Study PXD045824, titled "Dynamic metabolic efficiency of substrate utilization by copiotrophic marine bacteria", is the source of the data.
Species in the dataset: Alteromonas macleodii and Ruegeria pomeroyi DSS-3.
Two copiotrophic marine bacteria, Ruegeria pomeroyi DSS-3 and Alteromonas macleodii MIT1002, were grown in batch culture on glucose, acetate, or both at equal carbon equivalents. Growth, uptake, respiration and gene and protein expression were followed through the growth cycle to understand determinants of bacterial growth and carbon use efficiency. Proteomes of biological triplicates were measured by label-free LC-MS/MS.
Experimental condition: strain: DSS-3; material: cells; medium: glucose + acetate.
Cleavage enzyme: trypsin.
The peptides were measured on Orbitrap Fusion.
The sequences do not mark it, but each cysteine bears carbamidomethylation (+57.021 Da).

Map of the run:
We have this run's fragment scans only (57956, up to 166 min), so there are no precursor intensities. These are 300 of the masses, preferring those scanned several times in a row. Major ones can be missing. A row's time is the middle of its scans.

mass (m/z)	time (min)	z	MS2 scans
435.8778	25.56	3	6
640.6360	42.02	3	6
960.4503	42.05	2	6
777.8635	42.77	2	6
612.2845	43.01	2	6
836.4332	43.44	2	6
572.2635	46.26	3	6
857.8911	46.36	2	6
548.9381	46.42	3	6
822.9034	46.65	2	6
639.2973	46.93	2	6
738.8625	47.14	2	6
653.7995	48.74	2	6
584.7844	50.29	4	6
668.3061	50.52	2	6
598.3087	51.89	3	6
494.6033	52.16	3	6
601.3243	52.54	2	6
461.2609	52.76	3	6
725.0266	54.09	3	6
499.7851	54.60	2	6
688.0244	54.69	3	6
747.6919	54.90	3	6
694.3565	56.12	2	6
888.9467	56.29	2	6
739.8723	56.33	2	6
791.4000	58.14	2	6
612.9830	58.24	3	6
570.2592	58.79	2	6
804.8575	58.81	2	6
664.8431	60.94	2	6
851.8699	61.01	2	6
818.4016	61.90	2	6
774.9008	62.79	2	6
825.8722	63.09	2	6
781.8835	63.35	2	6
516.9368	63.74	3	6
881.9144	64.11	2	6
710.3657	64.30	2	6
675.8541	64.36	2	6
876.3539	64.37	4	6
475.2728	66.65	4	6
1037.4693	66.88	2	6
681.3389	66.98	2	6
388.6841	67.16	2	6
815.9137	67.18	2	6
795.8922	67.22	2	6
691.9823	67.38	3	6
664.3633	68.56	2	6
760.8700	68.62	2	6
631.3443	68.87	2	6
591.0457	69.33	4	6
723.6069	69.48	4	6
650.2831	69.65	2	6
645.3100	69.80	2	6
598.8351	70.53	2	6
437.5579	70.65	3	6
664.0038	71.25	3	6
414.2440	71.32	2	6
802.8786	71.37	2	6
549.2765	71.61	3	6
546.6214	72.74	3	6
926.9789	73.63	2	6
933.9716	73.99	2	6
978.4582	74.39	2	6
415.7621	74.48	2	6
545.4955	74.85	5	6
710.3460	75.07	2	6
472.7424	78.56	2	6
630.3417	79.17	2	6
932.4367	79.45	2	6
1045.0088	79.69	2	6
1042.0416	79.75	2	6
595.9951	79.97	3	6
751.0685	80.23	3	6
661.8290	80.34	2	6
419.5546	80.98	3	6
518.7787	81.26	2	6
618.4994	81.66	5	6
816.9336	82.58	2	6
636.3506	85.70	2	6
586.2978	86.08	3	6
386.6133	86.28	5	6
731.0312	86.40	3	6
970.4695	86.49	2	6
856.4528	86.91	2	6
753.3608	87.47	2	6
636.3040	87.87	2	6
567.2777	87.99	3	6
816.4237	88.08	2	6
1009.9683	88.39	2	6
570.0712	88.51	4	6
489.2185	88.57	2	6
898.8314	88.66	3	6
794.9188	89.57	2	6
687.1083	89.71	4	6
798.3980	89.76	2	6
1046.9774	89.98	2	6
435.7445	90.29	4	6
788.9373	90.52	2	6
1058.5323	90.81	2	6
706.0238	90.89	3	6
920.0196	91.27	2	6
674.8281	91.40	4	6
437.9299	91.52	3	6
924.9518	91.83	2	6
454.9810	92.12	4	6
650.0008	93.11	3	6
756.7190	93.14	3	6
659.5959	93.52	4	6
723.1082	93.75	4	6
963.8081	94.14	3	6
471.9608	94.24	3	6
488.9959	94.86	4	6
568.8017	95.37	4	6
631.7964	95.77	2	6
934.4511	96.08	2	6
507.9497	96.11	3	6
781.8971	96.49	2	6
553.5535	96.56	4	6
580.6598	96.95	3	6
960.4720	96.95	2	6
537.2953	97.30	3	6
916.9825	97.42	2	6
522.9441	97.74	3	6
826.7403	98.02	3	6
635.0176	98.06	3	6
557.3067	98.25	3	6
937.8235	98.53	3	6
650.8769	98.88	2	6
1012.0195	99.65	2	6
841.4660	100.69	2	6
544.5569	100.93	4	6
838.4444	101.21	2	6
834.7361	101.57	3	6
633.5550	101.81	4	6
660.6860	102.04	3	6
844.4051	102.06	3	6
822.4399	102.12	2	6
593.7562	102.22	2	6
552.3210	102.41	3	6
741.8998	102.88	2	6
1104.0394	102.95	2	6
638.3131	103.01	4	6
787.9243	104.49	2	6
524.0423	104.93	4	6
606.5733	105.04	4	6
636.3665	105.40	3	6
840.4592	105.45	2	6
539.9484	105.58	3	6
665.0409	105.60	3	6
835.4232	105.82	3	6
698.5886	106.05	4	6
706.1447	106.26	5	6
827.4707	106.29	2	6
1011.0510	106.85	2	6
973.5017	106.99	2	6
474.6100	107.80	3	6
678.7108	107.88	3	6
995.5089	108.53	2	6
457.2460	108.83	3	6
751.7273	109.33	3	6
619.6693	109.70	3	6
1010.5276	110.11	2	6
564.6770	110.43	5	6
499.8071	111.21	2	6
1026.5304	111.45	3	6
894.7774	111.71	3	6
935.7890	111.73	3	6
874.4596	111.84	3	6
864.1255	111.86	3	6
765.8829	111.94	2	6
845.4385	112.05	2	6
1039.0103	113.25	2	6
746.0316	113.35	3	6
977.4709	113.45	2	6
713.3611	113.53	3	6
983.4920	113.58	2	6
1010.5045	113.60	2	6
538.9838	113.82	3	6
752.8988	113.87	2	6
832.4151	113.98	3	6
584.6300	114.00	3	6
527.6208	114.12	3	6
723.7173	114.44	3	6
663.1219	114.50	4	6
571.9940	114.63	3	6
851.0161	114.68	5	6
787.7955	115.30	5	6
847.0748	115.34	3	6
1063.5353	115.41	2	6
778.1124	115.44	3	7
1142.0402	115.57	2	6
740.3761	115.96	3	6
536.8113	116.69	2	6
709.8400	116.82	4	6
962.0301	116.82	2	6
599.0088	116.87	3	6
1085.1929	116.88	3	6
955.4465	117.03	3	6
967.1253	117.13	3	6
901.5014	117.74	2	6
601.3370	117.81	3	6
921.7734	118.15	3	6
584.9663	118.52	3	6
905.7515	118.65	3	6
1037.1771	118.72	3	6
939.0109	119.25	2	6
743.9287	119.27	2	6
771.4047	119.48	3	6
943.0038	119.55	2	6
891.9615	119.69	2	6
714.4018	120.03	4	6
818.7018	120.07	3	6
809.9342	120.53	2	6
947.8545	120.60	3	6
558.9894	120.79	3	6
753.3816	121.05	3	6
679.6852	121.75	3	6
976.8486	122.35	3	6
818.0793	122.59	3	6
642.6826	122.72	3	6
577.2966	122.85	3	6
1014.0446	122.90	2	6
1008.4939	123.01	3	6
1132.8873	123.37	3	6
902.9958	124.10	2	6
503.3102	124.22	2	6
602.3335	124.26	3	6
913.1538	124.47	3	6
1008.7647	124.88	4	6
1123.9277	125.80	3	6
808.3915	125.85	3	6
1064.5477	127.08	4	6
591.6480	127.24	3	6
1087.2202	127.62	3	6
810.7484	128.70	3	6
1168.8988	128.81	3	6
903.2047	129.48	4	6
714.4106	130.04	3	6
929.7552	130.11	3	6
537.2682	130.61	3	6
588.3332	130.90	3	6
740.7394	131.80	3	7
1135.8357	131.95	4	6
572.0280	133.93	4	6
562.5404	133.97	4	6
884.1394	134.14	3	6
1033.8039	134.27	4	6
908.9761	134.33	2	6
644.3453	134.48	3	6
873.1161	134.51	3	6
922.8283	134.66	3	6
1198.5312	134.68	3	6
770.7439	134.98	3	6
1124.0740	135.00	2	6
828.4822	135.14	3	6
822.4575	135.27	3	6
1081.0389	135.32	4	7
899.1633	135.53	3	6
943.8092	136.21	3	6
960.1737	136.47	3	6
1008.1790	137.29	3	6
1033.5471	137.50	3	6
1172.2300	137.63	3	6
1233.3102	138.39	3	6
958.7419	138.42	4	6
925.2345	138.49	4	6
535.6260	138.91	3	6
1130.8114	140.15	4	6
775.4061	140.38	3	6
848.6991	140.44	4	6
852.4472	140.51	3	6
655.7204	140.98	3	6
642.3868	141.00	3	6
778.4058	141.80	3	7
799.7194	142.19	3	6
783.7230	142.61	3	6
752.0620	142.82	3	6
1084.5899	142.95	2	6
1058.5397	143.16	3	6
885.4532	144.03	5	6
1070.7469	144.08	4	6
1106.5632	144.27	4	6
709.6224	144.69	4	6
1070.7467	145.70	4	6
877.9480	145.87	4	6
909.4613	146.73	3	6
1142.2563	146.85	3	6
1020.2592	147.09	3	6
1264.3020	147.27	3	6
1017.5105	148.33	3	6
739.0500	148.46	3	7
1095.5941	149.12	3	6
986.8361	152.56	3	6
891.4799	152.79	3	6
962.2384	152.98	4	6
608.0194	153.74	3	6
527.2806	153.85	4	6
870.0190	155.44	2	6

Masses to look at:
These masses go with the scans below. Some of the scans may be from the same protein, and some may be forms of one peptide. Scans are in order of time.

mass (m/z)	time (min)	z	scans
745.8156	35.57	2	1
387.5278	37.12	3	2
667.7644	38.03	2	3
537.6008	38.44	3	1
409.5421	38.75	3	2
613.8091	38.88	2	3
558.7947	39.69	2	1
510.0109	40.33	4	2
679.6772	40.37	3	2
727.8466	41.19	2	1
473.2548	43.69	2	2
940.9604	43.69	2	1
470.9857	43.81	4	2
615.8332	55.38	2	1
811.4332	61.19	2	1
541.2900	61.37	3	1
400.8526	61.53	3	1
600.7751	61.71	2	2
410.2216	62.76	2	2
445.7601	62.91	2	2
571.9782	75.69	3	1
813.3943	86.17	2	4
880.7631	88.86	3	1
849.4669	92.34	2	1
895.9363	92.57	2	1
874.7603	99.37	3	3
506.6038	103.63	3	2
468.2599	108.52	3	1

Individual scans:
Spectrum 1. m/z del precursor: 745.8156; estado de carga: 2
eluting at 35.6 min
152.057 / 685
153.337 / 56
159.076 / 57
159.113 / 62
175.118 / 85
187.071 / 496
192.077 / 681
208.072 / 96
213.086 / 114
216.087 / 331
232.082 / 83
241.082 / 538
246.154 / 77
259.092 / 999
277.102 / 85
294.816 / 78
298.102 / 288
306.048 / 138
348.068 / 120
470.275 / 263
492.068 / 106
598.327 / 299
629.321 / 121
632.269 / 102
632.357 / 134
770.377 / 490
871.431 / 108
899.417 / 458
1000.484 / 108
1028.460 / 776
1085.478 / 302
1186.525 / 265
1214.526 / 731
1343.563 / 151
Candidate: RIAEQGDEEGEEE [high, 99%]
Source protein: DNA gyrase subunit A (gyrA, Q5LRS4)
Identified fragments: {"277.102": "y(2)", "470.275": "b(4)", "598.327": "b(5)", "770.377": "b(7)", "899.417": "b(8)", "1028.460": "b(9)", "1085.478": "b(10)", "1214.526": "b(11)", "1343.563": "b(12)", "259.092": "y(2)-H2O", "1186.525": "a(11)", "159.076": "internal EG-CO", "187.071": "internal EG"}

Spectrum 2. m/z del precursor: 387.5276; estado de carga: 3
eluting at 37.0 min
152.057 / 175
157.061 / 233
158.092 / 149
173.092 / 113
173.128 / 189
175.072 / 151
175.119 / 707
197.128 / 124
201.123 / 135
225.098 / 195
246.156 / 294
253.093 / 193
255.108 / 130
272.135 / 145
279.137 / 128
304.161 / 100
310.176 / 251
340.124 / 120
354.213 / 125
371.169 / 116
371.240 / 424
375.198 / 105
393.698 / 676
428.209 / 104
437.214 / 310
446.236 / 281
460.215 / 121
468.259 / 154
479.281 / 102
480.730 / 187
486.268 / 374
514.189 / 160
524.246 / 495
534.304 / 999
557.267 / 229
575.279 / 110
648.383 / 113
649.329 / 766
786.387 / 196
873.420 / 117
Candidate: LSSSHDYPVR [high, 99%]
Source protein: DNA gyrase subunit A (gyrA, Q5LRS4)
Identified fragments: {"175.119": "y(1)", "371.240": "y(3)", "534.304": "y(4)", "649.329": "y(5)", "786.387": "y(6)", "393.698": "y(6)^2+", "873.420": "y(7)", "437.214": "y(7)^2+", "480.730": "y(8)^2+", "524.246": "y(9)^2+", "201.123": "b(2)", "158.092": "y(1)-NH3", "354.213": "y(3)-NH3", "428.209": "y(7)-H2O^2+", "173.128": "a(2)", "157.061": "internal SS-H2O", "175.072": "internal SS", "197.128": "internal PV", "225.098": "internal SH", "253.093": "internal HD", "340.124": "internal SHD"}

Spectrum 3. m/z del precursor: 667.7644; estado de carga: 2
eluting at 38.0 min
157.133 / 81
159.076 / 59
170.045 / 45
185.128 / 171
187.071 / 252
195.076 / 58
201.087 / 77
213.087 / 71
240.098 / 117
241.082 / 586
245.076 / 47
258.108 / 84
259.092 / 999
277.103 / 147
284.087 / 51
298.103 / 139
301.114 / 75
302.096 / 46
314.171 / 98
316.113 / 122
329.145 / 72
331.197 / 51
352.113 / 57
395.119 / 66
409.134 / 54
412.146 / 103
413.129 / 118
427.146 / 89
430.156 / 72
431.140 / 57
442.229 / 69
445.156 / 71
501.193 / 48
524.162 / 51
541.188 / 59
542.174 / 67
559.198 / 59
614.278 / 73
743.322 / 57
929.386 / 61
Compared with scan 1, this peptide measures about 156.10 Da lighter. Recurring here: that scan's y(2). Shifted by that mass: that scan's b(4) to 314.171 (b(3) here), b(5) to 442.229 (b(4) here), b(7) to 614.278 (b(6) here), b(8) to 743.322 (b(7) here), b(10) to 929.386 (b(9) here).
Candidate: IAEQGDEEGEEE [high, 99%]
Source protein: DNA gyrase subunit A (gyrA, Q5LRS4)
Identified fragments: {"277.103": "y(2)", "185.128": "b(2)", "314.171": "b(3)", "442.229": "b(4)", "614.278": "b(6)", "743.322": "b(7)", "929.386": "b(9)", "259.092": "y(2)-H2O", "445.156": "y(4)-H2O", "157.133": "a(2)", "284.087": "internal GDE-H2O", "298.103": "internal EEG-H2O", "301.114": "internal QGD", "302.096": "internal GDE", "316.113": "internal EEG", "329.145": "internal AEQ", "430.156": "internal EQGD", "431.140": "internal GDEE"}

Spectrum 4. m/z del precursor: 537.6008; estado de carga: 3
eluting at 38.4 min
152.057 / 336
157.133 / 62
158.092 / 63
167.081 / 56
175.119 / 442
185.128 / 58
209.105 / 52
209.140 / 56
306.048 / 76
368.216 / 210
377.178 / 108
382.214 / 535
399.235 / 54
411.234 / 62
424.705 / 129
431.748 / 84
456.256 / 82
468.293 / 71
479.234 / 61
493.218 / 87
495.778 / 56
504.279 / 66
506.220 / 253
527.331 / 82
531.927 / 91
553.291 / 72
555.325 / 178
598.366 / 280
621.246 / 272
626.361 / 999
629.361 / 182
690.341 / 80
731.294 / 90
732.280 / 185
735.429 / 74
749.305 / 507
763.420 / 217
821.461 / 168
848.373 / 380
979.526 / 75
Candidate: RIEGVAHVQDESDR [high, 99%]
Source protein: DNA gyrase subunit A (gyrA, Q5LRS4)
Identified fragments: {"175.119": "y(1)", "377.178": "y(3)", "506.220": "y(4)", "621.246": "y(5)", "749.305": "y(6)", "848.373": "y(7)", "493.218": "y(8)^2+", "399.235": "b(3)", "456.256": "b(4)", "555.325": "b(5)", "626.361": "b(6)", "763.420": "b(7)", "382.214": "b(7)^2+", "431.748": "b(8)^2+", "495.778": "b(9)^2+", "553.291": "b(10)^2+", "158.092": "y(1)-NH3", "731.294": "y(6)-H2O", "732.280": "y(6)-NH3", "527.331": "a(5)", "598.366": "a(6)", "735.429": "a(7)", "531.927": "parent-NH3^3+"}

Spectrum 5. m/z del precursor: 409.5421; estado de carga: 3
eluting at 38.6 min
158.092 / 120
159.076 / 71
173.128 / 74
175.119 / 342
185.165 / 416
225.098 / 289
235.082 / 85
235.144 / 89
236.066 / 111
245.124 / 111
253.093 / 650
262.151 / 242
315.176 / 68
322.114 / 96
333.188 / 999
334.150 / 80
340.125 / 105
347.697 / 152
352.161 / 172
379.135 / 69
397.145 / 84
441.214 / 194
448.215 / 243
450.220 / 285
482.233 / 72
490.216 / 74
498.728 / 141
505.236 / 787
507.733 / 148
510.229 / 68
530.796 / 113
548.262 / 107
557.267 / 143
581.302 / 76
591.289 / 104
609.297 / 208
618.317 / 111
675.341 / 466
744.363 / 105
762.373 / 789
Candidate: LVDHSGLGDASR [high, 99%]
Source protein: D-alanyl-D-alanine carboxypeptidase/D-alanyl-D-alanine-endopeptidase (dacB, Q5LW91)
Identified fragments: {"175.119": "y(1)", "262.151": "y(2)", "333.188": "y(3)", "448.215": "y(4)", "505.236": "y(5)", "618.317": "y(6)", "675.341": "y(7)", "762.373": "y(8)", "450.220": "y(9)^2+", "507.733": "y(10)^2+", "557.267": "y(11)^2+", "609.297": "b(6)", "158.092": "y(1)-NH3", "245.124": "y(2)-NH3", "315.176": "y(3)-H2O", "744.363": "y(8)-H2O", "441.214": "y(9)-H2O^2+", "498.728": "y(10)-H2O^2+", "548.262": "y(11)-H2O^2+", "591.289": "b(6)-H2O", "185.165": "a(2)", "581.302": "a(6)", "159.076": "internal AS", "225.098": "internal HS", "253.093": "internal DH", "322.114": "internal DHS-H2O", "340.125": "internal DHS", "352.161": "internal VDH", "397.145": "internal DHSG"}

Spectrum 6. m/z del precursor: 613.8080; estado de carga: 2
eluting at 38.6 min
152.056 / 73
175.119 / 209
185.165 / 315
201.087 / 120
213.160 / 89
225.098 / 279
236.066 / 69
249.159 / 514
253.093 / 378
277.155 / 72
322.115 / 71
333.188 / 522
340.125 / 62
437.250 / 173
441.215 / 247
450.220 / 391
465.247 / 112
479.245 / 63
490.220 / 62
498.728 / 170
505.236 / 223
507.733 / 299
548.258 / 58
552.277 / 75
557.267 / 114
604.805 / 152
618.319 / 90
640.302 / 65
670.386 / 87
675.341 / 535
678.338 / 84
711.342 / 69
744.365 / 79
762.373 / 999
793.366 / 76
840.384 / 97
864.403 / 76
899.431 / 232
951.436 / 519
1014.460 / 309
The same neutral mass as scan 5, at another charge and at about the same time. The peaks in common include scan 5's y(3), y(5), y(6), y(7), y(8), y(9)^2+, y(10)^2+ and y(11)^2+.
Candidate: LVDHSGLGDASR [high, 99%]
Source protein: D-alanyl-D-alanine carboxypeptidase/D-alanyl-D-alanine-endopeptidase (dacB, Q5LW91)
Identified fragments: {"175.119": "y(1)", "333.188": "y(3)", "505.236": "y(5)", "618.319": "y(6)", "675.341": "y(7)", "762.373": "y(8)", "899.431": "y(9)", "450.220": "y(9)^2+", "1014.460": "y(10)", "507.733": "y(10)^2+", "557.267": "y(11)^2+", "213.160": "b(2)", "465.247": "b(4)", "552.277": "b(5)", "744.365": "y(8)-H2O", "441.215": "y(9)-H2O^2+", "498.728": "y(10)-H2O^2+", "548.258": "y(11)-H2O^2+", "185.165": "a(2)", "437.250": "a(4)", "604.805": "parent-H2O^2+", "225.098": "internal HS", "253.093": "internal DH", "322.115": "internal DHS-H2O", "340.125": "internal DHS"}

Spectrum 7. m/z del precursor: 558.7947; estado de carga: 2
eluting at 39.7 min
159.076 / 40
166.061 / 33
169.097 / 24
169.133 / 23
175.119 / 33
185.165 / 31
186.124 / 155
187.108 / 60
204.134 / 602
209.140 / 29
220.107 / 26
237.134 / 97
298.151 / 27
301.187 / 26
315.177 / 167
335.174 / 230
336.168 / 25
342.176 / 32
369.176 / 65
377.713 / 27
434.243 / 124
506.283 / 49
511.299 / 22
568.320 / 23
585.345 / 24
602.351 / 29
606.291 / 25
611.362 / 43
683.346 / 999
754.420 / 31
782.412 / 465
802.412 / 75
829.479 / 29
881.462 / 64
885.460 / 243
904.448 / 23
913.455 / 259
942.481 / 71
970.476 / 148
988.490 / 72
Candidate: SARPVGDVMGK [high, 99%]
Source protein: DNA gyrase subunit A (gyrA, Q5LRS4)
Identified fragments: {"204.134": "y(2)", "335.174": "y(3)", "434.243": "y(4)", "606.291": "y(6)", "802.412": "y(8)", "159.076": "b(2)", "315.177": "b(3)", "511.299": "b(5)", "568.320": "b(6)", "683.346": "b(7)", "342.176": "b(7)^2+", "782.412": "b(8)", "913.455": "b(9)", "970.476": "b(10)", "186.124": "y(2)-H2O", "187.108": "y(2)-NH3", "298.151": "b(3)-NH3", "754.420": "a(8)", "885.460": "a(9)", "942.481": "a(10)", "369.176": "internal PVGD"}

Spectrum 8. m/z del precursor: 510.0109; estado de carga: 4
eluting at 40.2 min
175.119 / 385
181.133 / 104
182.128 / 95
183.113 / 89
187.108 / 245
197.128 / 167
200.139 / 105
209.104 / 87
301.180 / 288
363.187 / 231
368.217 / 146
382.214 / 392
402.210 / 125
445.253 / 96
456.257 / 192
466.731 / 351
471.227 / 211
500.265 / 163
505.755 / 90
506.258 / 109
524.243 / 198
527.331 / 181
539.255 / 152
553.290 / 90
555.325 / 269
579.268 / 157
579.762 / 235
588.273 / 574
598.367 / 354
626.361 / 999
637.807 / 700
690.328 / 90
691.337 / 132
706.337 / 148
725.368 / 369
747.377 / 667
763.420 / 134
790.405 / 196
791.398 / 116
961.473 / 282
Relative to scan 4, this peptide measures about 426.23 Da heavier. Shared peaks include that scan's b(4), b(5), b(6), b(7), b(7)^2+, b(10)^2+ and y(1). Shifted by that mass, divided by the ion's charge: that scan's y(8)^2+ to 706.337 (y(12)^2+ here).
Candidate: RIEGVAHVQDESDRNGVR [high, 99%]
Source protein: DNA gyrase subunit A (gyrA, Q5LRS4)
Identified fragments: {"175.119": "y(1)", "445.253": "y(4)", "301.180": "y(5)^2+", "402.210": "y(7)^2+", "466.731": "y(8)^2+", "524.243": "y(9)^2+", "588.273": "y(10)^2+", "637.807": "y(11)^2+", "706.337": "y(12)^2+", "471.227": "y(12)^3+", "456.257": "b(4)", "555.325": "b(5)", "626.361": "b(6)", "763.420": "b(7)", "382.214": "b(7)^2+", "553.290": "b(10)^2+", "579.268": "y(10)-H2O^2+", "579.762": "y(10)-NH3^2+", "527.331": "a(5)", "598.367": "a(6)", "505.755": "parent-NH3^4+", "209.104": "internal AH"}

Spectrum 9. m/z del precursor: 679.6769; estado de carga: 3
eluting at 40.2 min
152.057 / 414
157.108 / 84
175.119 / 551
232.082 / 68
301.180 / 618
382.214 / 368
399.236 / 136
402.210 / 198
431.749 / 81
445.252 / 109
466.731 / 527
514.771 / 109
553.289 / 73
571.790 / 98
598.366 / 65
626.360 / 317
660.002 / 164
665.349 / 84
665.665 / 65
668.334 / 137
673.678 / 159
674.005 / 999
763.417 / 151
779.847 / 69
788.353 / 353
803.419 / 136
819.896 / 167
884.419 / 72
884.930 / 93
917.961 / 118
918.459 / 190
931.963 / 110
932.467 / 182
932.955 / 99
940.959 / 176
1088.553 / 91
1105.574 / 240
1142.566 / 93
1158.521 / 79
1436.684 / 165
The same neutral mass as scan 8, at another charge and at about the same time. Recurring here: scan 8's b(7), b(7)^2+, b(10)^2+, y(1), y(4), y(5)^2+, y(7)^2+ and y(8)^2+.
Candidate: RIEGVAHVQDESDRNGVR [high, 99%]
Source protein: DNA gyrase subunit A (gyrA, Q5LRS4)
Identified fragments: {"175.119": "y(1)", "445.252": "y(4)", "301.180": "y(5)^2+", "803.419": "y(7)", "402.210": "y(7)^2+", "932.467": "y(8)", "466.731": "y(8)^2+", "819.896": "y(15)^2+", "884.419": "y(16)^2+", "940.959": "y(17)^2+", "399.236": "b(3)", "626.360": "b(6)", "763.417": "b(7)", "382.214": "b(7)^2+", "431.749": "b(8)^2+", "1105.574": "b(10)", "553.289": "b(10)^2+", "1436.684": "b(13)", "931.963": "b(17)^2+", "157.108": "y(1)-H2O", "1158.521": "y(10)-NH3", "1088.553": "b(10)-NH3", "598.366": "a(6)", "673.678": "parent-H2O^3+", "674.005": "parent-NH3^3+"}

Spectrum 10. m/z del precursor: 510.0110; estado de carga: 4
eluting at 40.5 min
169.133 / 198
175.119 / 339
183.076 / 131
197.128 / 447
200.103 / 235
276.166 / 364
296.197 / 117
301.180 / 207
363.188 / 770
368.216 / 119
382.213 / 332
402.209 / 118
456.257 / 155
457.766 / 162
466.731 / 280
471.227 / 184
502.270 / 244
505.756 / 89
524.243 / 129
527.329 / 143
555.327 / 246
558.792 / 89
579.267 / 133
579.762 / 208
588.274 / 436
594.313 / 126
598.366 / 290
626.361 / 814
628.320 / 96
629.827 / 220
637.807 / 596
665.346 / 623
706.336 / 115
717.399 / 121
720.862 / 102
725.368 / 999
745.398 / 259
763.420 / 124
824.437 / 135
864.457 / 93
The same precursor as scan 8 and at about the same time. Shared peaks include scan 8's y(5)^2+, y(7)^2+, y(8)^2+, y(9)^2+, y(10)^2+, y(11)^2+, y(12)^2+ and y(12)^3+.
Candidate: RIEGVAHVQDESDRNGVR [high, 99%]
Source protein: DNA gyrase subunit A (gyrA, Q5LRS4)
Identified fragments: {"175.119": "y(1)", "301.180": "y(5)^2+", "402.209": "y(7)^2+", "466.731": "y(8)^2+", "524.243": "y(9)^2+", "588.274": "y(10)^2+", "637.807": "y(11)^2+", "706.336": "y(12)^2+", "471.227": "y(12)^3+", "456.257": "b(4)", "555.327": "b(5)", "626.361": "b(6)", "763.420": "b(7)", "382.213": "b(7)^2+", "579.267": "y(10)-H2O^2+", "579.762": "y(10)-NH3^2+", "527.329": "a(5)", "598.366": "a(6)", "505.756": "parent-NH3^4+"}
Likely interfering peptide: VPVPGPQNGR [z=2] - b(2) 197.128, b(3) 296.197, y(6) 628.320, y(7) 725.368, y(8) 824.437

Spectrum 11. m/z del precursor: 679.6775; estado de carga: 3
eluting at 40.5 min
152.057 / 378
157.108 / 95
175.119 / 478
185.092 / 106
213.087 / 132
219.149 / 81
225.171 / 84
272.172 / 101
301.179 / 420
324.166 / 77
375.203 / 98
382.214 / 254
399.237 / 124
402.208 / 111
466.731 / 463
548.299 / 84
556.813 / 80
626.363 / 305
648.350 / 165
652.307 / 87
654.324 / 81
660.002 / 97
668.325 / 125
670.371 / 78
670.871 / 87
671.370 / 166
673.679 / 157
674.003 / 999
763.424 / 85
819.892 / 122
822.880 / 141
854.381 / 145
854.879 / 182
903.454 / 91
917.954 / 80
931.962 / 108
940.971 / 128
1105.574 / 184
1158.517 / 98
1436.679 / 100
The same precursor as scan 9 and at about the same time. The peaks in common include scan 9's b(13), b(17)^2+, y(1), y(5)^2+, y(7)^2+, y(8)^2+, y(15)^2+ and y(17)^2+.
Candidate: RIEGVAHVQDESDRNGVR [fairly high, 90%]
Source protein: DNA gyrase subunit A (gyrA, Q5LRS4)
Identified fragments: {"175.119": "y(1)", "301.179": "y(5)^2+", "402.208": "y(7)^2+", "466.731": "y(8)^2+", "819.892": "y(15)^2+", "940.971": "y(17)^2+", "399.237": "b(3)", "626.363": "b(6)", "763.424": "b(7)", "382.214": "b(7)^2+", "1105.574": "b(10)", "1436.679": "b(13)", "931.962": "b(17)^2+", "157.108": "y(1)-H2O", "1158.517": "y(10)-NH3", "673.679": "parent-H2O^3+", "674.003": "parent-NH3^3+"}

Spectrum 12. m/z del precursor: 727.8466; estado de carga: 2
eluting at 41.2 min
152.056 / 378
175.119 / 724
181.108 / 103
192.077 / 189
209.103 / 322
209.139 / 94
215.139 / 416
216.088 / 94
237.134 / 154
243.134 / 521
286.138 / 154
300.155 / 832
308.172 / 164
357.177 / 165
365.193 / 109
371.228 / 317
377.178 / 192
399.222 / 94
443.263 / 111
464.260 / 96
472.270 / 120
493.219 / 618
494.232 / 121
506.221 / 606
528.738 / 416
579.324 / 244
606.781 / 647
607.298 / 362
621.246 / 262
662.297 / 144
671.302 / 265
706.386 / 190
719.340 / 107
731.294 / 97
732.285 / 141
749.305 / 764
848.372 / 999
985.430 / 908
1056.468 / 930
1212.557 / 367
Against scan 4, the neutral mass is about 156.10 Da lighter. The peaks in common include that scan's y(1), y(3), y(4), y(5), y(6), y(7) and y(8)^2+. Moved by the same mass: scan 4's b(3) to 243.134 (b(2) here), b(4) to 300.155 (b(3) here), b(5) to 399.222 (b(4) here).
Candidate: IEGVAHVQDESDR [high, 99%]
Source protein: DNA gyrase subunit A (gyrA, Q5LRS4)
Identified fragments: {"175.119": "y(1)", "377.178": "y(3)", "506.221": "y(4)", "621.246": "y(5)", "749.305": "y(6)", "848.372": "y(7)", "985.430": "y(8)", "493.219": "y(8)^2+", "1056.468": "y(9)", "528.738": "y(9)^2+", "1212.557": "y(11)", "606.781": "y(11)^2+", "671.302": "y(12)^2+", "243.134": "b(2)", "300.155": "b(3)", "399.222": "b(4)", "706.386": "b(7)", "731.294": "y(6)-H2O", "732.285": "y(6)-NH3", "662.297": "y(12)-H2O^2+", "215.139": "a(2)", "371.228": "a(4)", "181.108": "internal AH-CO", "209.103": "internal AH", "209.139": "internal HV-CO", "237.134": "internal HV", "286.138": "internal EGV", "308.172": "internal VAH", "357.177": "internal EGVA", "365.193": "internal HVQ"}

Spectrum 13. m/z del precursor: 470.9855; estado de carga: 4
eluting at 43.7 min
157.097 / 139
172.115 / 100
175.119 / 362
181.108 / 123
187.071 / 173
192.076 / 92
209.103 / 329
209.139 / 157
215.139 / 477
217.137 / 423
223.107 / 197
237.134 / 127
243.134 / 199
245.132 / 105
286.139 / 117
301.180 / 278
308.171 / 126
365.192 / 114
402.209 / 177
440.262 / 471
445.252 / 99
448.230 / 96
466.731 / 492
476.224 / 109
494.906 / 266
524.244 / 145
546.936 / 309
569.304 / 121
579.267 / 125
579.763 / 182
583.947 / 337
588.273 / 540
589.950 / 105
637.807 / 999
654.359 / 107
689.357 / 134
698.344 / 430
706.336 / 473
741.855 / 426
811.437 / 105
Compared with scan 9, the neutral mass is about 156.10 Da lighter. Shared peaks include scan 9's y(1), y(4), y(5)^2+, y(7)^2+ and y(8)^2+. Moved by the same mass, divided by the ion's charge: scan 9's b(3) to 243.134 (b(2) here), y(15)^2+ to 741.855 (y(13)^2+ here).
Candidate: IEGVAHVQDESDRNGVR [high, 99%]
Source protein: DNA gyrase subunit A (gyrA, Q5LRS4)
Identified fragments: {"175.119": "y(1)", "445.252": "y(4)", "301.180": "y(5)^2+", "402.209": "y(7)^2+", "466.731": "y(8)^2+", "524.244": "y(9)^2+", "588.273": "y(10)^2+", "637.807": "y(11)^2+", "706.336": "y(12)^2+", "741.855": "y(13)^2+", "494.906": "y(13)^3+", "546.936": "y(15)^3+", "589.950": "y(16)^3+", "243.134": "b(2)", "579.267": "y(10)-H2O^2+", "579.763": "y(10)-NH3^2+", "215.139": "a(2)", "157.097": "internal GV", "181.108": "internal AH-CO", "187.071": "internal EG", "209.103": "internal AH", "209.139": "internal HV-CO", "237.134": "internal HV", "286.139": "internal EGV", "308.171": "internal VAH", "365.192": "internal HVQ"}

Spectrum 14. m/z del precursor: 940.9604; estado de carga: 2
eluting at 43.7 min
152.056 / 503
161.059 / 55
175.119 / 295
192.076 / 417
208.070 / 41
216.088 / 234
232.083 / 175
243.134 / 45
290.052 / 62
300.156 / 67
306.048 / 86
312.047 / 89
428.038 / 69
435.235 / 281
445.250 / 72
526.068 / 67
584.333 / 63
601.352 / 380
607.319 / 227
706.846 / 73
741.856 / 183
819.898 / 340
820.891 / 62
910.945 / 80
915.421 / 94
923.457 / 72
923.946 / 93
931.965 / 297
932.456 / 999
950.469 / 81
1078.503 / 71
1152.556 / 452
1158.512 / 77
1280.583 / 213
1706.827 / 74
The same neutral mass as scan 13, in a different charge state and at about the same time. The peaks in common include that scan's b(2), y(1), y(4) and y(13)^2+.
Candidate: IEGVAHVQDESDRNGVR [high, 99%]
Source protein: DNA gyrase subunit A (gyrA, Q5LRS4)
Identified fragments: {"175.119": "y(1)", "445.250": "y(4)", "601.352": "y(5)", "932.456": "y(8)", "741.856": "y(13)^2+", "819.898": "y(15)^2+", "243.134": "b(2)", "300.156": "b(3)", "607.319": "b(6)", "1078.503": "b(10)", "1280.583": "b(12)", "1706.827": "b(16)", "584.333": "y(5)-NH3", "915.421": "y(8)-NH3", "1158.512": "y(10)-NH3", "931.965": "parent-H2O^2+"}

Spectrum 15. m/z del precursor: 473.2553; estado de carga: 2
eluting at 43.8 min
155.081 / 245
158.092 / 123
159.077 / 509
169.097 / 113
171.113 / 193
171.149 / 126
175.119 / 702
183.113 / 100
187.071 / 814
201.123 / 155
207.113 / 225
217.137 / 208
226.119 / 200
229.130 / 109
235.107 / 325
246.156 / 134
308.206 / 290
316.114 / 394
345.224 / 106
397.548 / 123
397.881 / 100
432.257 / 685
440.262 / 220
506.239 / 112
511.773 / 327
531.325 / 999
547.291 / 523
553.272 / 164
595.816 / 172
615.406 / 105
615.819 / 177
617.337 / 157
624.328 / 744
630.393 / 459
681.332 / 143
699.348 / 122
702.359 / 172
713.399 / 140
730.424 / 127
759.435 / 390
Candidate: GEEVVSVAR [high, 99%]
Source protein: DNA gyrase subunit A (gyrA, Q5LRS4)
Identified fragments: {"175.119": "y(1)", "246.156": "y(2)", "345.224": "y(3)", "432.257": "y(4)", "531.325": "y(5)", "630.393": "y(6)", "759.435": "y(7)", "187.071": "b(2)", "316.114": "b(3)", "158.092": "y(1)-NH3", "229.130": "y(2)-NH3", "159.077": "a(2)", "171.113": "internal VA"}

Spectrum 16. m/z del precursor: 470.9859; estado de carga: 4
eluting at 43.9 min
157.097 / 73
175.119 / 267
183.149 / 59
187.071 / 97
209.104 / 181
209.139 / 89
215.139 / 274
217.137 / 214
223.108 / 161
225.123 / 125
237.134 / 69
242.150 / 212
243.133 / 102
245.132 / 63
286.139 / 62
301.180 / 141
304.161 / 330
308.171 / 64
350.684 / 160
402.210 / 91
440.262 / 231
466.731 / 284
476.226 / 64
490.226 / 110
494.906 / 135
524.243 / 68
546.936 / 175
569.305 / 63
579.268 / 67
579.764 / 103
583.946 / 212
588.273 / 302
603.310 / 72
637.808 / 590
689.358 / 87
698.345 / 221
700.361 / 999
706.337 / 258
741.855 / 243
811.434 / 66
Same precursor as scan 13 and at about the same time. The peaks in common include scan 13's y(8)^2+, y(9)^2+, y(10)^2+, y(11)^2+, y(12)^2+, y(13)^2+, y(13)^3+ and y(15)^3+.
Candidate: IEGVAHVQDESDRNGVR [high, 99%]
Source protein: DNA gyrase subunit A (gyrA, Q5LRS4)
Identified fragments: {"175.119": "y(1)", "301.180": "y(5)^2+", "402.210": "y(7)^2+", "466.731": "y(8)^2+", "524.243": "y(9)^2+", "588.273": "y(10)^2+", "637.808": "y(11)^2+", "706.337": "y(12)^2+", "741.855": "y(13)^2+", "494.906": "y(13)^3+", "546.936": "y(15)^3+", "243.133": "b(2)", "304.161": "b(6)^2+", "579.268": "y(10)-H2O^2+", "579.764": "y(10)-NH3^2+", "225.123": "b(2)-H2O", "215.139": "a(2)", "157.097": "internal GV", "187.071": "internal EG", "209.104": "internal AH", "209.139": "internal HV-CO", "237.134": "internal HV", "286.139": "internal EGV", "308.171": "internal VAH"}
Likely interfering peptide: MLEEPPAR [z=2] - b(2) 245.132, y(4) 440.262, y(5) 569.305, y(6) 698.345, y(7) 811.434

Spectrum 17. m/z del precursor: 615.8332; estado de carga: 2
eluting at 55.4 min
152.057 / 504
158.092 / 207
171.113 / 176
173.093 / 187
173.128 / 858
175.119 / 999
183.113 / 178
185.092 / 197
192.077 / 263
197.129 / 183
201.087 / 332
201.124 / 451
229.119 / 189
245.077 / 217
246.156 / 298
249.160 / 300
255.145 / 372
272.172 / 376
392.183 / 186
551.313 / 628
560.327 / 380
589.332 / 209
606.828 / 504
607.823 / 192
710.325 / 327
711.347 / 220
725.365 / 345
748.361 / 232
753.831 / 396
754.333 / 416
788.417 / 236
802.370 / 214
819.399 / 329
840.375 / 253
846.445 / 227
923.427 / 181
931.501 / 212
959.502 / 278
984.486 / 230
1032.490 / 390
Candidate: EVREQFAVPR [high, 99%]
Source protein: DNA gyrase subunit A (gyrA, Q5LRS4)
Identified fragments: {"175.119": "y(1)", "272.172": "y(2)", "846.445": "y(7)", "551.313": "y(9)^2+", "229.119": "b(2)", "959.502": "b(8)", "158.092": "y(1)-NH3", "255.145": "y(2)-NH3", "201.124": "a(2)", "931.501": "a(8)", "606.828": "parent-H2O^2+"}

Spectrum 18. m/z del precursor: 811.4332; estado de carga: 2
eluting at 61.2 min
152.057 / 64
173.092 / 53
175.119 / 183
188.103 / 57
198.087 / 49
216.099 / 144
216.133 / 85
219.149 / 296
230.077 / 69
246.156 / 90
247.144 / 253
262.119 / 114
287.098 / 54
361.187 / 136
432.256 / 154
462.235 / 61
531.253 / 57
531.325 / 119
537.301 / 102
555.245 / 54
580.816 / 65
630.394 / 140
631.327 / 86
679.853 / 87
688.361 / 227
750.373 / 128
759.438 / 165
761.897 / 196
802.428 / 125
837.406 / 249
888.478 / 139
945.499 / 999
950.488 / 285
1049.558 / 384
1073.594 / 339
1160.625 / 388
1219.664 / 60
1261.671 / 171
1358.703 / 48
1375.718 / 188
Against scan 15, this peptide measures about 676.36 Da heavier. The peaks in common include scan 15's y(1), y(2), y(4), y(5), y(6) and y(7).
Candidate: VFNTSKGEEVVSVAR [high, 99%]
Source protein: DNA gyrase subunit A (gyrA, Q5LRS4)
Identified fragments: {"175.119": "y(1)", "246.156": "y(2)", "432.256": "y(4)", "531.325": "y(5)", "630.394": "y(6)", "759.438": "y(7)", "888.478": "y(8)", "945.499": "y(9)", "1073.594": "y(10)", "537.301": "y(10)^2+", "1160.625": "y(11)", "580.816": "y(11)^2+", "1261.671": "y(12)", "1375.718": "y(13)", "688.361": "y(13)^2+", "761.897": "y(14)^2+", "247.144": "b(2)", "361.187": "b(3)", "462.235": "b(4)", "531.253": "b(5)-H2O", "1358.703": "b(13)-H2O", "679.853": "b(13)-H2O^2+", "219.149": "a(2)", "802.428": "parent-H2O^2+", "188.103": "internal NT-CO", "198.087": "internal NT-H2O", "216.099": "internal NT", "216.133": "internal SK", "262.119": "internal FN"}
Likely interfering peptide: TANDGIVLSGTASSTAR [z=2] - b(2) 173.092, y(8) 750.373, y(9) 837.406, y(10) 950.488, y(11) 1049.558, y(13) 1219.664

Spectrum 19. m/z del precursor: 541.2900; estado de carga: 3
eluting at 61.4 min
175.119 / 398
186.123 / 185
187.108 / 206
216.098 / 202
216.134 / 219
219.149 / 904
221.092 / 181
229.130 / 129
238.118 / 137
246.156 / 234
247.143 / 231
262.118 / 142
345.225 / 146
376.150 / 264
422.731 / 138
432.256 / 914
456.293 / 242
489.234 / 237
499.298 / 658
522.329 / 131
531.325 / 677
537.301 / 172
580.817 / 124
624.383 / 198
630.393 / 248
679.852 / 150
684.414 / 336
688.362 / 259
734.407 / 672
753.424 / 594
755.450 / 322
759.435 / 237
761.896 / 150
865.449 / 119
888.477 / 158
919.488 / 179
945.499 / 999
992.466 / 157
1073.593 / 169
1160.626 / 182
Same neutral mass as scan 18, in a different charge state and at about the same time. The peaks in common include that scan's y(8), y(9), y(10), y(10)^2+, y(11), y(11)^2+, y(13)^2+ and y(14)^2+.
Candidate: VFNTSKGEEVVSVAR [high, 99%]
Source protein: DNA gyrase subunit A (gyrA, Q5LRS4)
Identified fragments: {"175.119": "y(1)", "246.156": "y(2)", "345.225": "y(3)", "432.256": "y(4)", "531.325": "y(5)", "630.393": "y(6)", "759.435": "y(7)", "888.477": "y(8)", "945.499": "y(9)", "1073.593": "y(10)", "537.301": "y(10)^2+", "1160.626": "y(11)", "580.817": "y(11)^2+", "688.362": "y(13)^2+", "761.896": "y(14)^2+", "247.143": "b(2)", "992.466": "b(9)", "229.130": "b(2)-H2O", "679.852": "b(13)-H2O^2+", "219.149": "a(2)", "186.123": "internal KG", "187.108": "internal VS", "216.098": "internal NT", "216.134": "internal SK", "262.118": "internal FN"}
Likely interfering peptide: RLSVPAELAGKPVQR [z=3] - b(4) 456.293, y(4) 499.298, b(6) 624.383, y(6) 684.414, b(7) 753.424, y(7) 755.450

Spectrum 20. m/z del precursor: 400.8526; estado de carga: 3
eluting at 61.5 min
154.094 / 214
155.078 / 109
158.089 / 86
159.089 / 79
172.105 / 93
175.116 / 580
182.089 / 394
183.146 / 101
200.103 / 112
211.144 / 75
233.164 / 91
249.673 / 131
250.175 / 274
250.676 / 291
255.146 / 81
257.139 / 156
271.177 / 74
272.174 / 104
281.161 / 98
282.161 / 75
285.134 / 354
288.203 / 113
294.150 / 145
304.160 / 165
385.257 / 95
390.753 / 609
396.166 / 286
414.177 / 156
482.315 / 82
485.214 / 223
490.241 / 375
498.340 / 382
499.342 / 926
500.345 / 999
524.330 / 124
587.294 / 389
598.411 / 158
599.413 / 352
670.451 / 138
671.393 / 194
Candidate: HFEAEPWER [high, 99%]
Source protein: DNA gyrase subunit A (gyrA, Q5LRS4)
Identified fragments: {"304.160": "y(2)", "490.241": "y(3)", "587.294": "y(4)", "294.150": "y(4)^2+", "285.134": "b(2)", "414.177": "b(3)", "485.214": "b(4)", "396.166": "b(3)-H2O", "257.139": "a(2)", "159.089": "imm W"}

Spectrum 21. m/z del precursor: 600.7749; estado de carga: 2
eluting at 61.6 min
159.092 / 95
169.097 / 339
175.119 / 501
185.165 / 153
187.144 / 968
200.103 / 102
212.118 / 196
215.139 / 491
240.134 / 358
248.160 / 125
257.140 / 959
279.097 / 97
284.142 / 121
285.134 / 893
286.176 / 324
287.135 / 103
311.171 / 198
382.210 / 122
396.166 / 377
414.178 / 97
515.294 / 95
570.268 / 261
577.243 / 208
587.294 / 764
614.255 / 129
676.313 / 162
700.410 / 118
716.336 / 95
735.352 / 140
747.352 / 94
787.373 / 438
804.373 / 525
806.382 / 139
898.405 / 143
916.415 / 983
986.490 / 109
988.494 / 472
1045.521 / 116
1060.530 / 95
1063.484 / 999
Same neutral mass as scan 20, in a different charge state and at about the same time. Recurring here: scan 20's b(2), b(3) and y(4).
Candidate: HFEAEPWER [high, 99%]
Source protein: DNA gyrase subunit A (gyrA, Q5LRS4)
Identified fragments: {"175.119": "y(1)", "587.294": "y(4)", "716.336": "y(5)", "787.373": "y(6)", "916.415": "y(7)", "1063.484": "y(8)", "285.134": "b(2)", "414.178": "b(3)", "614.255": "b(5)", "287.135": "y(2)-NH3", "570.268": "y(4)-NH3", "898.405": "y(7)-H2O", "396.166": "b(3)-H2O", "257.140": "a(2)", "284.142": "internal PW", "159.092": "imm W"}

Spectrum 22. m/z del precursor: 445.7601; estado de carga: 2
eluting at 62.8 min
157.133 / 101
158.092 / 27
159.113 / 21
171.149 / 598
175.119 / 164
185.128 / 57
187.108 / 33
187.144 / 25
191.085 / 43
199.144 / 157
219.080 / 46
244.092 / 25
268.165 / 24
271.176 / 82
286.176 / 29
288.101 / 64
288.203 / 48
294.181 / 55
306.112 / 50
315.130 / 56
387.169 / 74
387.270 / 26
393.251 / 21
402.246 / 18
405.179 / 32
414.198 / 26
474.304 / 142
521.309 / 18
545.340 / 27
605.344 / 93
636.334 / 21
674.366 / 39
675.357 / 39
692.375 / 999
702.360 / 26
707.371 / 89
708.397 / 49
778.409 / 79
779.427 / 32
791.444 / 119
Candidate: VVSMSVIR [high, 99%]
Source protein: DNA gyrase subunit A (gyrA, Q5LRS4)
Identified fragments: {"175.119": "y(1)", "288.203": "y(2)", "387.270": "y(3)", "474.304": "y(4)", "605.344": "y(5)", "692.375": "y(6)", "791.444": "y(7)", "199.144": "b(2)", "286.176": "b(3)", "158.092": "y(1)-NH3", "271.176": "y(2)-NH3", "674.366": "y(6)-H2O", "268.165": "b(3)-H2O", "171.149": "a(2)", "159.113": "internal VS-CO", "187.108": "internal VS", "191.085": "internal SM-CO", "219.080": "internal SM", "288.101": "internal SMS-H2O", "306.112": "internal SMS", "405.179": "internal VSMS"}

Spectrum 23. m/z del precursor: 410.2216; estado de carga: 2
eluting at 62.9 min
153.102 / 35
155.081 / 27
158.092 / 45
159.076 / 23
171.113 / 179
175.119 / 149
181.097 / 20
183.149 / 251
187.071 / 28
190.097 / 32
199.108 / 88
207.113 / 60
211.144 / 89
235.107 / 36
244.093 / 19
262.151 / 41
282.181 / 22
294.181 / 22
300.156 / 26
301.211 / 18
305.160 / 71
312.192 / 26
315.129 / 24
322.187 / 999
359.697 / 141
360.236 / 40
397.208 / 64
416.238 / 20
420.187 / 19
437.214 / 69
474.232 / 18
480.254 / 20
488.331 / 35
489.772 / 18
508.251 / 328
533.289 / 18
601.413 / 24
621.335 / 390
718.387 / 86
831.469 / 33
Candidate: TPLADFR [high, 99%]
Source protein: DNA gyrase subunit A (gyrA, Q5LRS4)
Identified fragments: {"175.119": "y(1)", "322.187": "y(2)", "437.214": "y(3)", "508.251": "y(4)", "621.335": "y(5)", "718.387": "y(6)", "359.697": "y(6)^2+", "199.108": "b(2)", "312.192": "b(3)", "158.092": "y(1)-NH3", "305.160": "y(2)-NH3", "420.187": "y(3)-NH3", "181.097": "b(2)-H2O", "294.181": "b(3)-H2O", "171.113": "a(2)", "159.076": "internal AD-CO", "183.149": "internal PL-CO", "187.071": "internal AD", "211.144": "internal PL", "282.181": "internal PLA", "300.156": "internal LAD", "397.208": "internal PLAD"}

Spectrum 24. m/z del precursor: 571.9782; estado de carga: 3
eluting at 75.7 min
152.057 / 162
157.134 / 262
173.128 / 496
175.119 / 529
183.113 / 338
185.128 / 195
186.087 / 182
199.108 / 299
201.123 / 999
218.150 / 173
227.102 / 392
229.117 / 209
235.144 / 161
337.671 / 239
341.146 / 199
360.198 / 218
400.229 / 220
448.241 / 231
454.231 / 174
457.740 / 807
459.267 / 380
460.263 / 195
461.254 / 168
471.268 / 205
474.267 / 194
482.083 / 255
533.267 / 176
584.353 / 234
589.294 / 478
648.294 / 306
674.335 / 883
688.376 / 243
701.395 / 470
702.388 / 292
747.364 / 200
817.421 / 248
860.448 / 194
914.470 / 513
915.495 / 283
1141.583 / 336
Candidate: IAM(ox)KLPEDVELVNAR [high, 99%]
Source protein: DNA gyrase subunit A (gyrA, Q5LRS4)
Identified fragments: {"175.119": "y(1)", "360.198": "y(3)", "459.267": "y(4)", "701.395": "y(6)", "915.495": "y(8)", "1141.583": "y(10)", "185.128": "b(2)", "460.263": "b(4)", "400.229": "b(7)^2+", "914.470": "b(8)", "457.740": "b(8)^2+", "157.134": "a(2)"}

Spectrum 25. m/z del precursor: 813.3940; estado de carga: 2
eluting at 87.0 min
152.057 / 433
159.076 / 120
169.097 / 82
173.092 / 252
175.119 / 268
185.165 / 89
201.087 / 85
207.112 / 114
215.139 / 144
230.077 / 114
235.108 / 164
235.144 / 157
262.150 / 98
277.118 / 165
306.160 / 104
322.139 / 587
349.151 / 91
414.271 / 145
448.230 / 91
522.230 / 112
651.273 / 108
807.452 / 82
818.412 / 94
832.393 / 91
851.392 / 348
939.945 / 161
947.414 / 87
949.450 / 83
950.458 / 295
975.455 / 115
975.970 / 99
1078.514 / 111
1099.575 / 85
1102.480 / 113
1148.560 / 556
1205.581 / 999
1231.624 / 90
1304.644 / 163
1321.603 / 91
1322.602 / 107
Candidate: SAYVGPTVSIESEMR [high, 99%]
Source protein: DNA gyrase subunit A (gyrA, Q5LRS4)
Identified fragments: {"175.119": "y(1)", "306.160": "y(2)", "522.230": "y(4)", "651.273": "y(5)", "851.392": "y(7)", "950.458": "y(8)", "1148.560": "y(10)", "1205.581": "y(11)", "1304.644": "y(12)", "159.076": "b(2)", "322.139": "b(3)", "207.112": "internal AY-CO", "235.108": "internal AY"}

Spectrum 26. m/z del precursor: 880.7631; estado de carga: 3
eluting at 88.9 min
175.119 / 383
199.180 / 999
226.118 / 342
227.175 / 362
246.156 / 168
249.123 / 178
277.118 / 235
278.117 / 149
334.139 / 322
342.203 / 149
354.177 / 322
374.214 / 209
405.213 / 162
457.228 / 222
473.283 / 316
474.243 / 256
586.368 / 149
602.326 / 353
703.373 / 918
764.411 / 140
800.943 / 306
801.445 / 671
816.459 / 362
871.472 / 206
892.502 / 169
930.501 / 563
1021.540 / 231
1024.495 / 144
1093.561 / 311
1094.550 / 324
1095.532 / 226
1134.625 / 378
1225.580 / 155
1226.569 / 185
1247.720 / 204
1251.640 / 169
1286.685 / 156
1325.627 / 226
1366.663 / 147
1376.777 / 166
Candidate: LIDDPLSKM(ox)NEDGTYNLTEVQAR via the M+2 peak [high, 98%]
Source protein: DNA gyrase subunit A (gyrA, Q5LRS4)
Identified fragments: {"175.119": "y(1)", "246.156": "y(2)", "374.214": "y(3)", "473.283": "y(4)", "602.326": "y(5)", "703.373": "y(6)", "816.459": "y(7)", "930.501": "y(8)", "1093.561": "y(9)", "1251.640": "y(11)", "1366.663": "y(12)", "227.175": "b(2)", "342.203": "b(3)", "457.228": "b(4)", "199.180": "a(2)"}

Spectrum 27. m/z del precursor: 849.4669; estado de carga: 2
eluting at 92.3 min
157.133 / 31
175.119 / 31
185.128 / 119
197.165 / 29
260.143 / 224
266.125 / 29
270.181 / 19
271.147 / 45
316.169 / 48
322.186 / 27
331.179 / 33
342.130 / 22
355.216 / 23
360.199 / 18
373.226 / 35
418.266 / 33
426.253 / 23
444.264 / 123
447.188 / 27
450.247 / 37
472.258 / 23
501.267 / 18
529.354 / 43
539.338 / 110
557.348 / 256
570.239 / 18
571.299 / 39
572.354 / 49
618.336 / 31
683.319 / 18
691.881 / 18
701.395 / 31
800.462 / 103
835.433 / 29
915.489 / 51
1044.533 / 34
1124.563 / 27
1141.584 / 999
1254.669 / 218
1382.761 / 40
Against scan 24, the neutral mass is about 15.99 Da lighter. The peaks in common include that scan's b(2), y(1), y(3), y(6), y(8) and y(10). Moved by the same mass: that scan's b(4) to 444.264.
Candidate: IAMKLPEDVELVNAR [high, 99%]
Source protein: DNA gyrase subunit A (gyrA, Q5LRS4)
Identified fragments: {"175.119": "y(1)", "360.199": "y(3)", "572.354": "y(5)", "701.395": "y(6)", "800.462": "y(7)", "915.489": "y(8)", "1044.533": "y(9)", "1141.584": "y(10)", "571.299": "y(10)^2+", "1254.669": "y(11)", "1382.761": "y(12)", "691.881": "y(12)^2+", "185.128": "b(2)", "316.169": "b(3)", "444.264": "b(4)", "557.348": "b(5)", "1124.563": "y(10)-NH3", "426.253": "b(4)-H2O", "539.338": "b(5)-H2O", "157.133": "a(2)", "529.354": "a(5)", "260.143": "internal MK", "331.179": "internal AMK", "342.130": "internal PED", "373.226": "internal MKL", "570.239": "internal PEDVE"}

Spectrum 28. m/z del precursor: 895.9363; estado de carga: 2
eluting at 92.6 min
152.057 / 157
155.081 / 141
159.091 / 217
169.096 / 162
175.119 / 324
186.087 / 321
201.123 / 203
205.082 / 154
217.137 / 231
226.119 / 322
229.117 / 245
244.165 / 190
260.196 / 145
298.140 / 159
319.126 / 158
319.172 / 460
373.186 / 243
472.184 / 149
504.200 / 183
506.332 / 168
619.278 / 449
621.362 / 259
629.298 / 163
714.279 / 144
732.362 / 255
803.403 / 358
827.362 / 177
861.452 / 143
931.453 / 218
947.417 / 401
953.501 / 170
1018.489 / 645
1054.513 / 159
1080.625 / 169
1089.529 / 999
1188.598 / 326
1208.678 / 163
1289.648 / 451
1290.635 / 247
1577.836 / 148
Candidate: IDSWTVASQALGQDGSR [high, 99%]
Source protein: D-alanyl-D-alanine carboxypeptidase/D-alanyl-D-alanine-endopeptidase (dacB, Q5LW91)
Identified fragments: {"175.119": "y(1)", "319.172": "y(3)", "619.278": "y(6)", "732.362": "y(7)", "803.403": "y(8)", "931.453": "y(9)", "1018.489": "y(10)", "1089.529": "y(11)", "1188.598": "y(12)", "1289.648": "y(13)", "229.117": "b(2)", "298.140": "b(3)-H2O", "201.123": "a(2)", "186.087": "internal GQ", "159.091": "imm W"}

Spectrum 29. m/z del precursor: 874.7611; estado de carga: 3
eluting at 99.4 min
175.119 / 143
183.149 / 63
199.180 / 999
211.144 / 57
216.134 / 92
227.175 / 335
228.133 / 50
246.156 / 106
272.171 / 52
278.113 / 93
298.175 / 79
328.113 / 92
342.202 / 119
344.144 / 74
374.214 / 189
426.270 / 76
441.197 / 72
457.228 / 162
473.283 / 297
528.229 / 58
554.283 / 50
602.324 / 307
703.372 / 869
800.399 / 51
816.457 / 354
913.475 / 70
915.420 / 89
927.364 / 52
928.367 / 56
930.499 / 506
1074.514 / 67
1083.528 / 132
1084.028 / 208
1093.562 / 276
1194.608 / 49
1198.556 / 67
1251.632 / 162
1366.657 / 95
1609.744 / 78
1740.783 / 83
Candidate: LIDDPLSKMNEDGTYNLTEVQAR [high, 99%]
Source protein: DNA gyrase subunit A (gyrA, Q5LRS4)
Identified fragments: {"175.119": "y(1)", "246.156": "y(2)", "374.214": "y(3)", "473.283": "y(4)", "602.324": "y(5)", "703.372": "y(6)", "816.457": "y(7)", "930.499": "y(8)", "1093.562": "y(9)", "1194.608": "y(10)", "1251.632": "y(11)", "1366.657": "y(12)", "1609.744": "y(14)", "1740.783": "y(15)", "1083.528": "y(19)^2+", "1198.556": "y(21)^2+", "227.175": "b(2)", "342.202": "b(3)", "457.228": "b(4)", "554.283": "b(5)", "913.475": "y(8)-NH3", "1074.514": "y(19)-H2O^2+", "199.180": "a(2)", "183.149": "internal PL-CO", "211.144": "internal PL", "216.134": "internal SK", "228.133": "internal NL", "278.113": "internal YN", "298.175": "internal PLS", "328.113": "internal DDP", "344.144": "internal IDD", "426.270": "internal PLSK", "441.197": "internal IDDP", "1084.028": "y(19)^2+ 13C"}

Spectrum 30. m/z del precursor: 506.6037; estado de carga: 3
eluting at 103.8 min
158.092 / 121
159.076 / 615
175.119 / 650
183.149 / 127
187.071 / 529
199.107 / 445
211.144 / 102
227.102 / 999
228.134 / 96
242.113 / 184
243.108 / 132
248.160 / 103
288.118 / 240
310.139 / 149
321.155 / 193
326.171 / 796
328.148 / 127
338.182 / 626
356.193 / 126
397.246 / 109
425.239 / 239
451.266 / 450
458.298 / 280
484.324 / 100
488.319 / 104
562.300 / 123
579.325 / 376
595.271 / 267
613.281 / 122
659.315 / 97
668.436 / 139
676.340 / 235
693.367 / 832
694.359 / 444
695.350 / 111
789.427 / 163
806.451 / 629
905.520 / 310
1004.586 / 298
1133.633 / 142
Candidate: DATPEVVLNQLYR [high, 99%]
Source protein: DNA gyrase subunit A (gyrA, Q5LRS4)
Identified fragments: {"175.119": "y(1)", "338.182": "y(2)", "451.266": "y(3)", "579.325": "y(4)", "693.367": "y(5)", "806.451": "y(6)", "905.520": "y(7)", "1004.586": "y(8)", "1133.633": "y(9)", "187.071": "b(2)", "288.118": "b(3)", "613.281": "b(6)", "158.092": "y(1)-NH3", "321.155": "y(2)-NH3", "562.300": "y(4)-NH3", "676.340": "y(5)-NH3", "789.427": "y(6)-NH3", "595.271": "b(6)-H2O", "159.076": "a(2)", "199.107": "internal TP", "227.102": "internal PE", "228.134": "internal LN", "243.108": "internal NQ", "310.139": "internal TPE-H2O", "326.171": "internal PEV", "328.148": "internal TPE", "356.193": "internal LNQ", "425.239": "internal PEVV"}

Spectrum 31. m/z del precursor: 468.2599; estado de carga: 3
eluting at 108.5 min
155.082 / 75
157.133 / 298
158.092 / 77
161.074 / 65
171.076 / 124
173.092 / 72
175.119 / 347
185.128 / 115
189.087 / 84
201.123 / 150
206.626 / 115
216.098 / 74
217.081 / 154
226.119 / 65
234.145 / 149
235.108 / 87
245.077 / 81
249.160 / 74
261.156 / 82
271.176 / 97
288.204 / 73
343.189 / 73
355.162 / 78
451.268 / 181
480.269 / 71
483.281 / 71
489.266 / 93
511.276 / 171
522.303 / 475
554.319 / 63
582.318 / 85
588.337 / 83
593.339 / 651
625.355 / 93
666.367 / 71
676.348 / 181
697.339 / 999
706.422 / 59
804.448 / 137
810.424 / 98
Candidate: RWPAADIAAYLR [high, 99%]
Source protein: DNA gyrase subunit A (gyrA, Q5LRS4)
Identified fragments: {"175.119": "y(1)", "288.204": "y(2)", "451.268": "y(3)", "522.303": "y(4)", "593.339": "y(5)", "706.422": "y(6)", "343.189": "b(2)", "511.276": "b(4)", "582.318": "b(5)", "697.339": "b(6)", "810.424": "b(7)", "158.092": "y(1)-NH3", "271.176": "y(2)-NH3", "483.281": "a(4)", "554.319": "a(5)", "157.133": "internal IA-CO", "185.128": "internal IA", "235.108": "internal AY", "355.162": "internal PAAD"}

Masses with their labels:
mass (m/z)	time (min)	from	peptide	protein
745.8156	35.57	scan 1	RIAEQGDEEGEEE	gyrA
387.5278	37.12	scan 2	LSSSHDYPVR	gyrA
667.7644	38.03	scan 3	IAEQGDEEGEEE	gyrA
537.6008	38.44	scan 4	RIEGVAHVQDESDR	gyrA
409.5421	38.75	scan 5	LVDHSGLGDASR	dacB
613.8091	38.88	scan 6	LVDHSGLGDASR	dacB
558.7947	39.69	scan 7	SARPVGDVMGK	gyrA
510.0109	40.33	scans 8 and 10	RIEGVAHVQDESDRNGVR	gyrA
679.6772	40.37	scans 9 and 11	RIEGVAHVQDESDRNGVR	gyrA
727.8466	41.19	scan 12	IEGVAHVQDESDR	gyrA
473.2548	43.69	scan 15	GEEVVSVAR	gyrA
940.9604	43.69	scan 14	IEGVAHVQDESDRNGVR	gyrA
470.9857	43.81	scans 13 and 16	IEGVAHVQDESDRNGVR	gyrA
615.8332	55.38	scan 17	EVREQFAVPR	gyrA
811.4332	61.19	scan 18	VFNTSKGEEVVSVAR	gyrA
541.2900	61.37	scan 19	VFNTSKGEEVVSVAR	gyrA
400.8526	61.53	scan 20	HFEAEPWER	gyrA
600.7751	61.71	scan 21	HFEAEPWER	gyrA
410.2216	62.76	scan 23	TPLADFR	gyrA
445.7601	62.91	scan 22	VVSMSVIR	gyrA
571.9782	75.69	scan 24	IAM(ox)KLPEDVELVNAR	gyrA
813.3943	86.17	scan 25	SAYVGPTVSIESEMR	gyrA
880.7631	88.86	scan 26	LIDDPLSKM(ox)NEDGTYNLTEVQAR via the M+2 peak	gyrA
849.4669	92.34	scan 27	IAMKLPEDVELVNAR	gyrA
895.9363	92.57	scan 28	IDSWTVASQALGQDGSR	dacB
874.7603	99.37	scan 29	LIDDPLSKMNEDGTYNLTEVQAR	gyrA
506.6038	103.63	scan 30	DATPEVVLNQLYR	gyrA
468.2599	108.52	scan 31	RWPAADIAAYLR	gyrA

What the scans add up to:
- Scans 1, 2, 3, 4, 7, 8, 9, 10, 11, 12, 13, 14, 15, 16, 17, 18, 19, 20, 21, 22, 23, 24, 25, 26, 27, 29, 30 and 31: 19 peptides of DNA gyrase subunit A (gyrA, Q5LRS4). These scans cover residues 19-33, 81-91, 299-316, 324-336, 428-462, 514-523, 558-564, 681-695, 742-758, 817-826 and 886-912 of its 912 residues.
- Scans 5, 6 and 28: 2 peptides of D-alanyl-D-alanine carboxypeptidase/D-alanyl-D-alanine-endopeptidase (dacB, Q5LW91). These scans cover residues 245-261 and 367-378 of its 496 residues.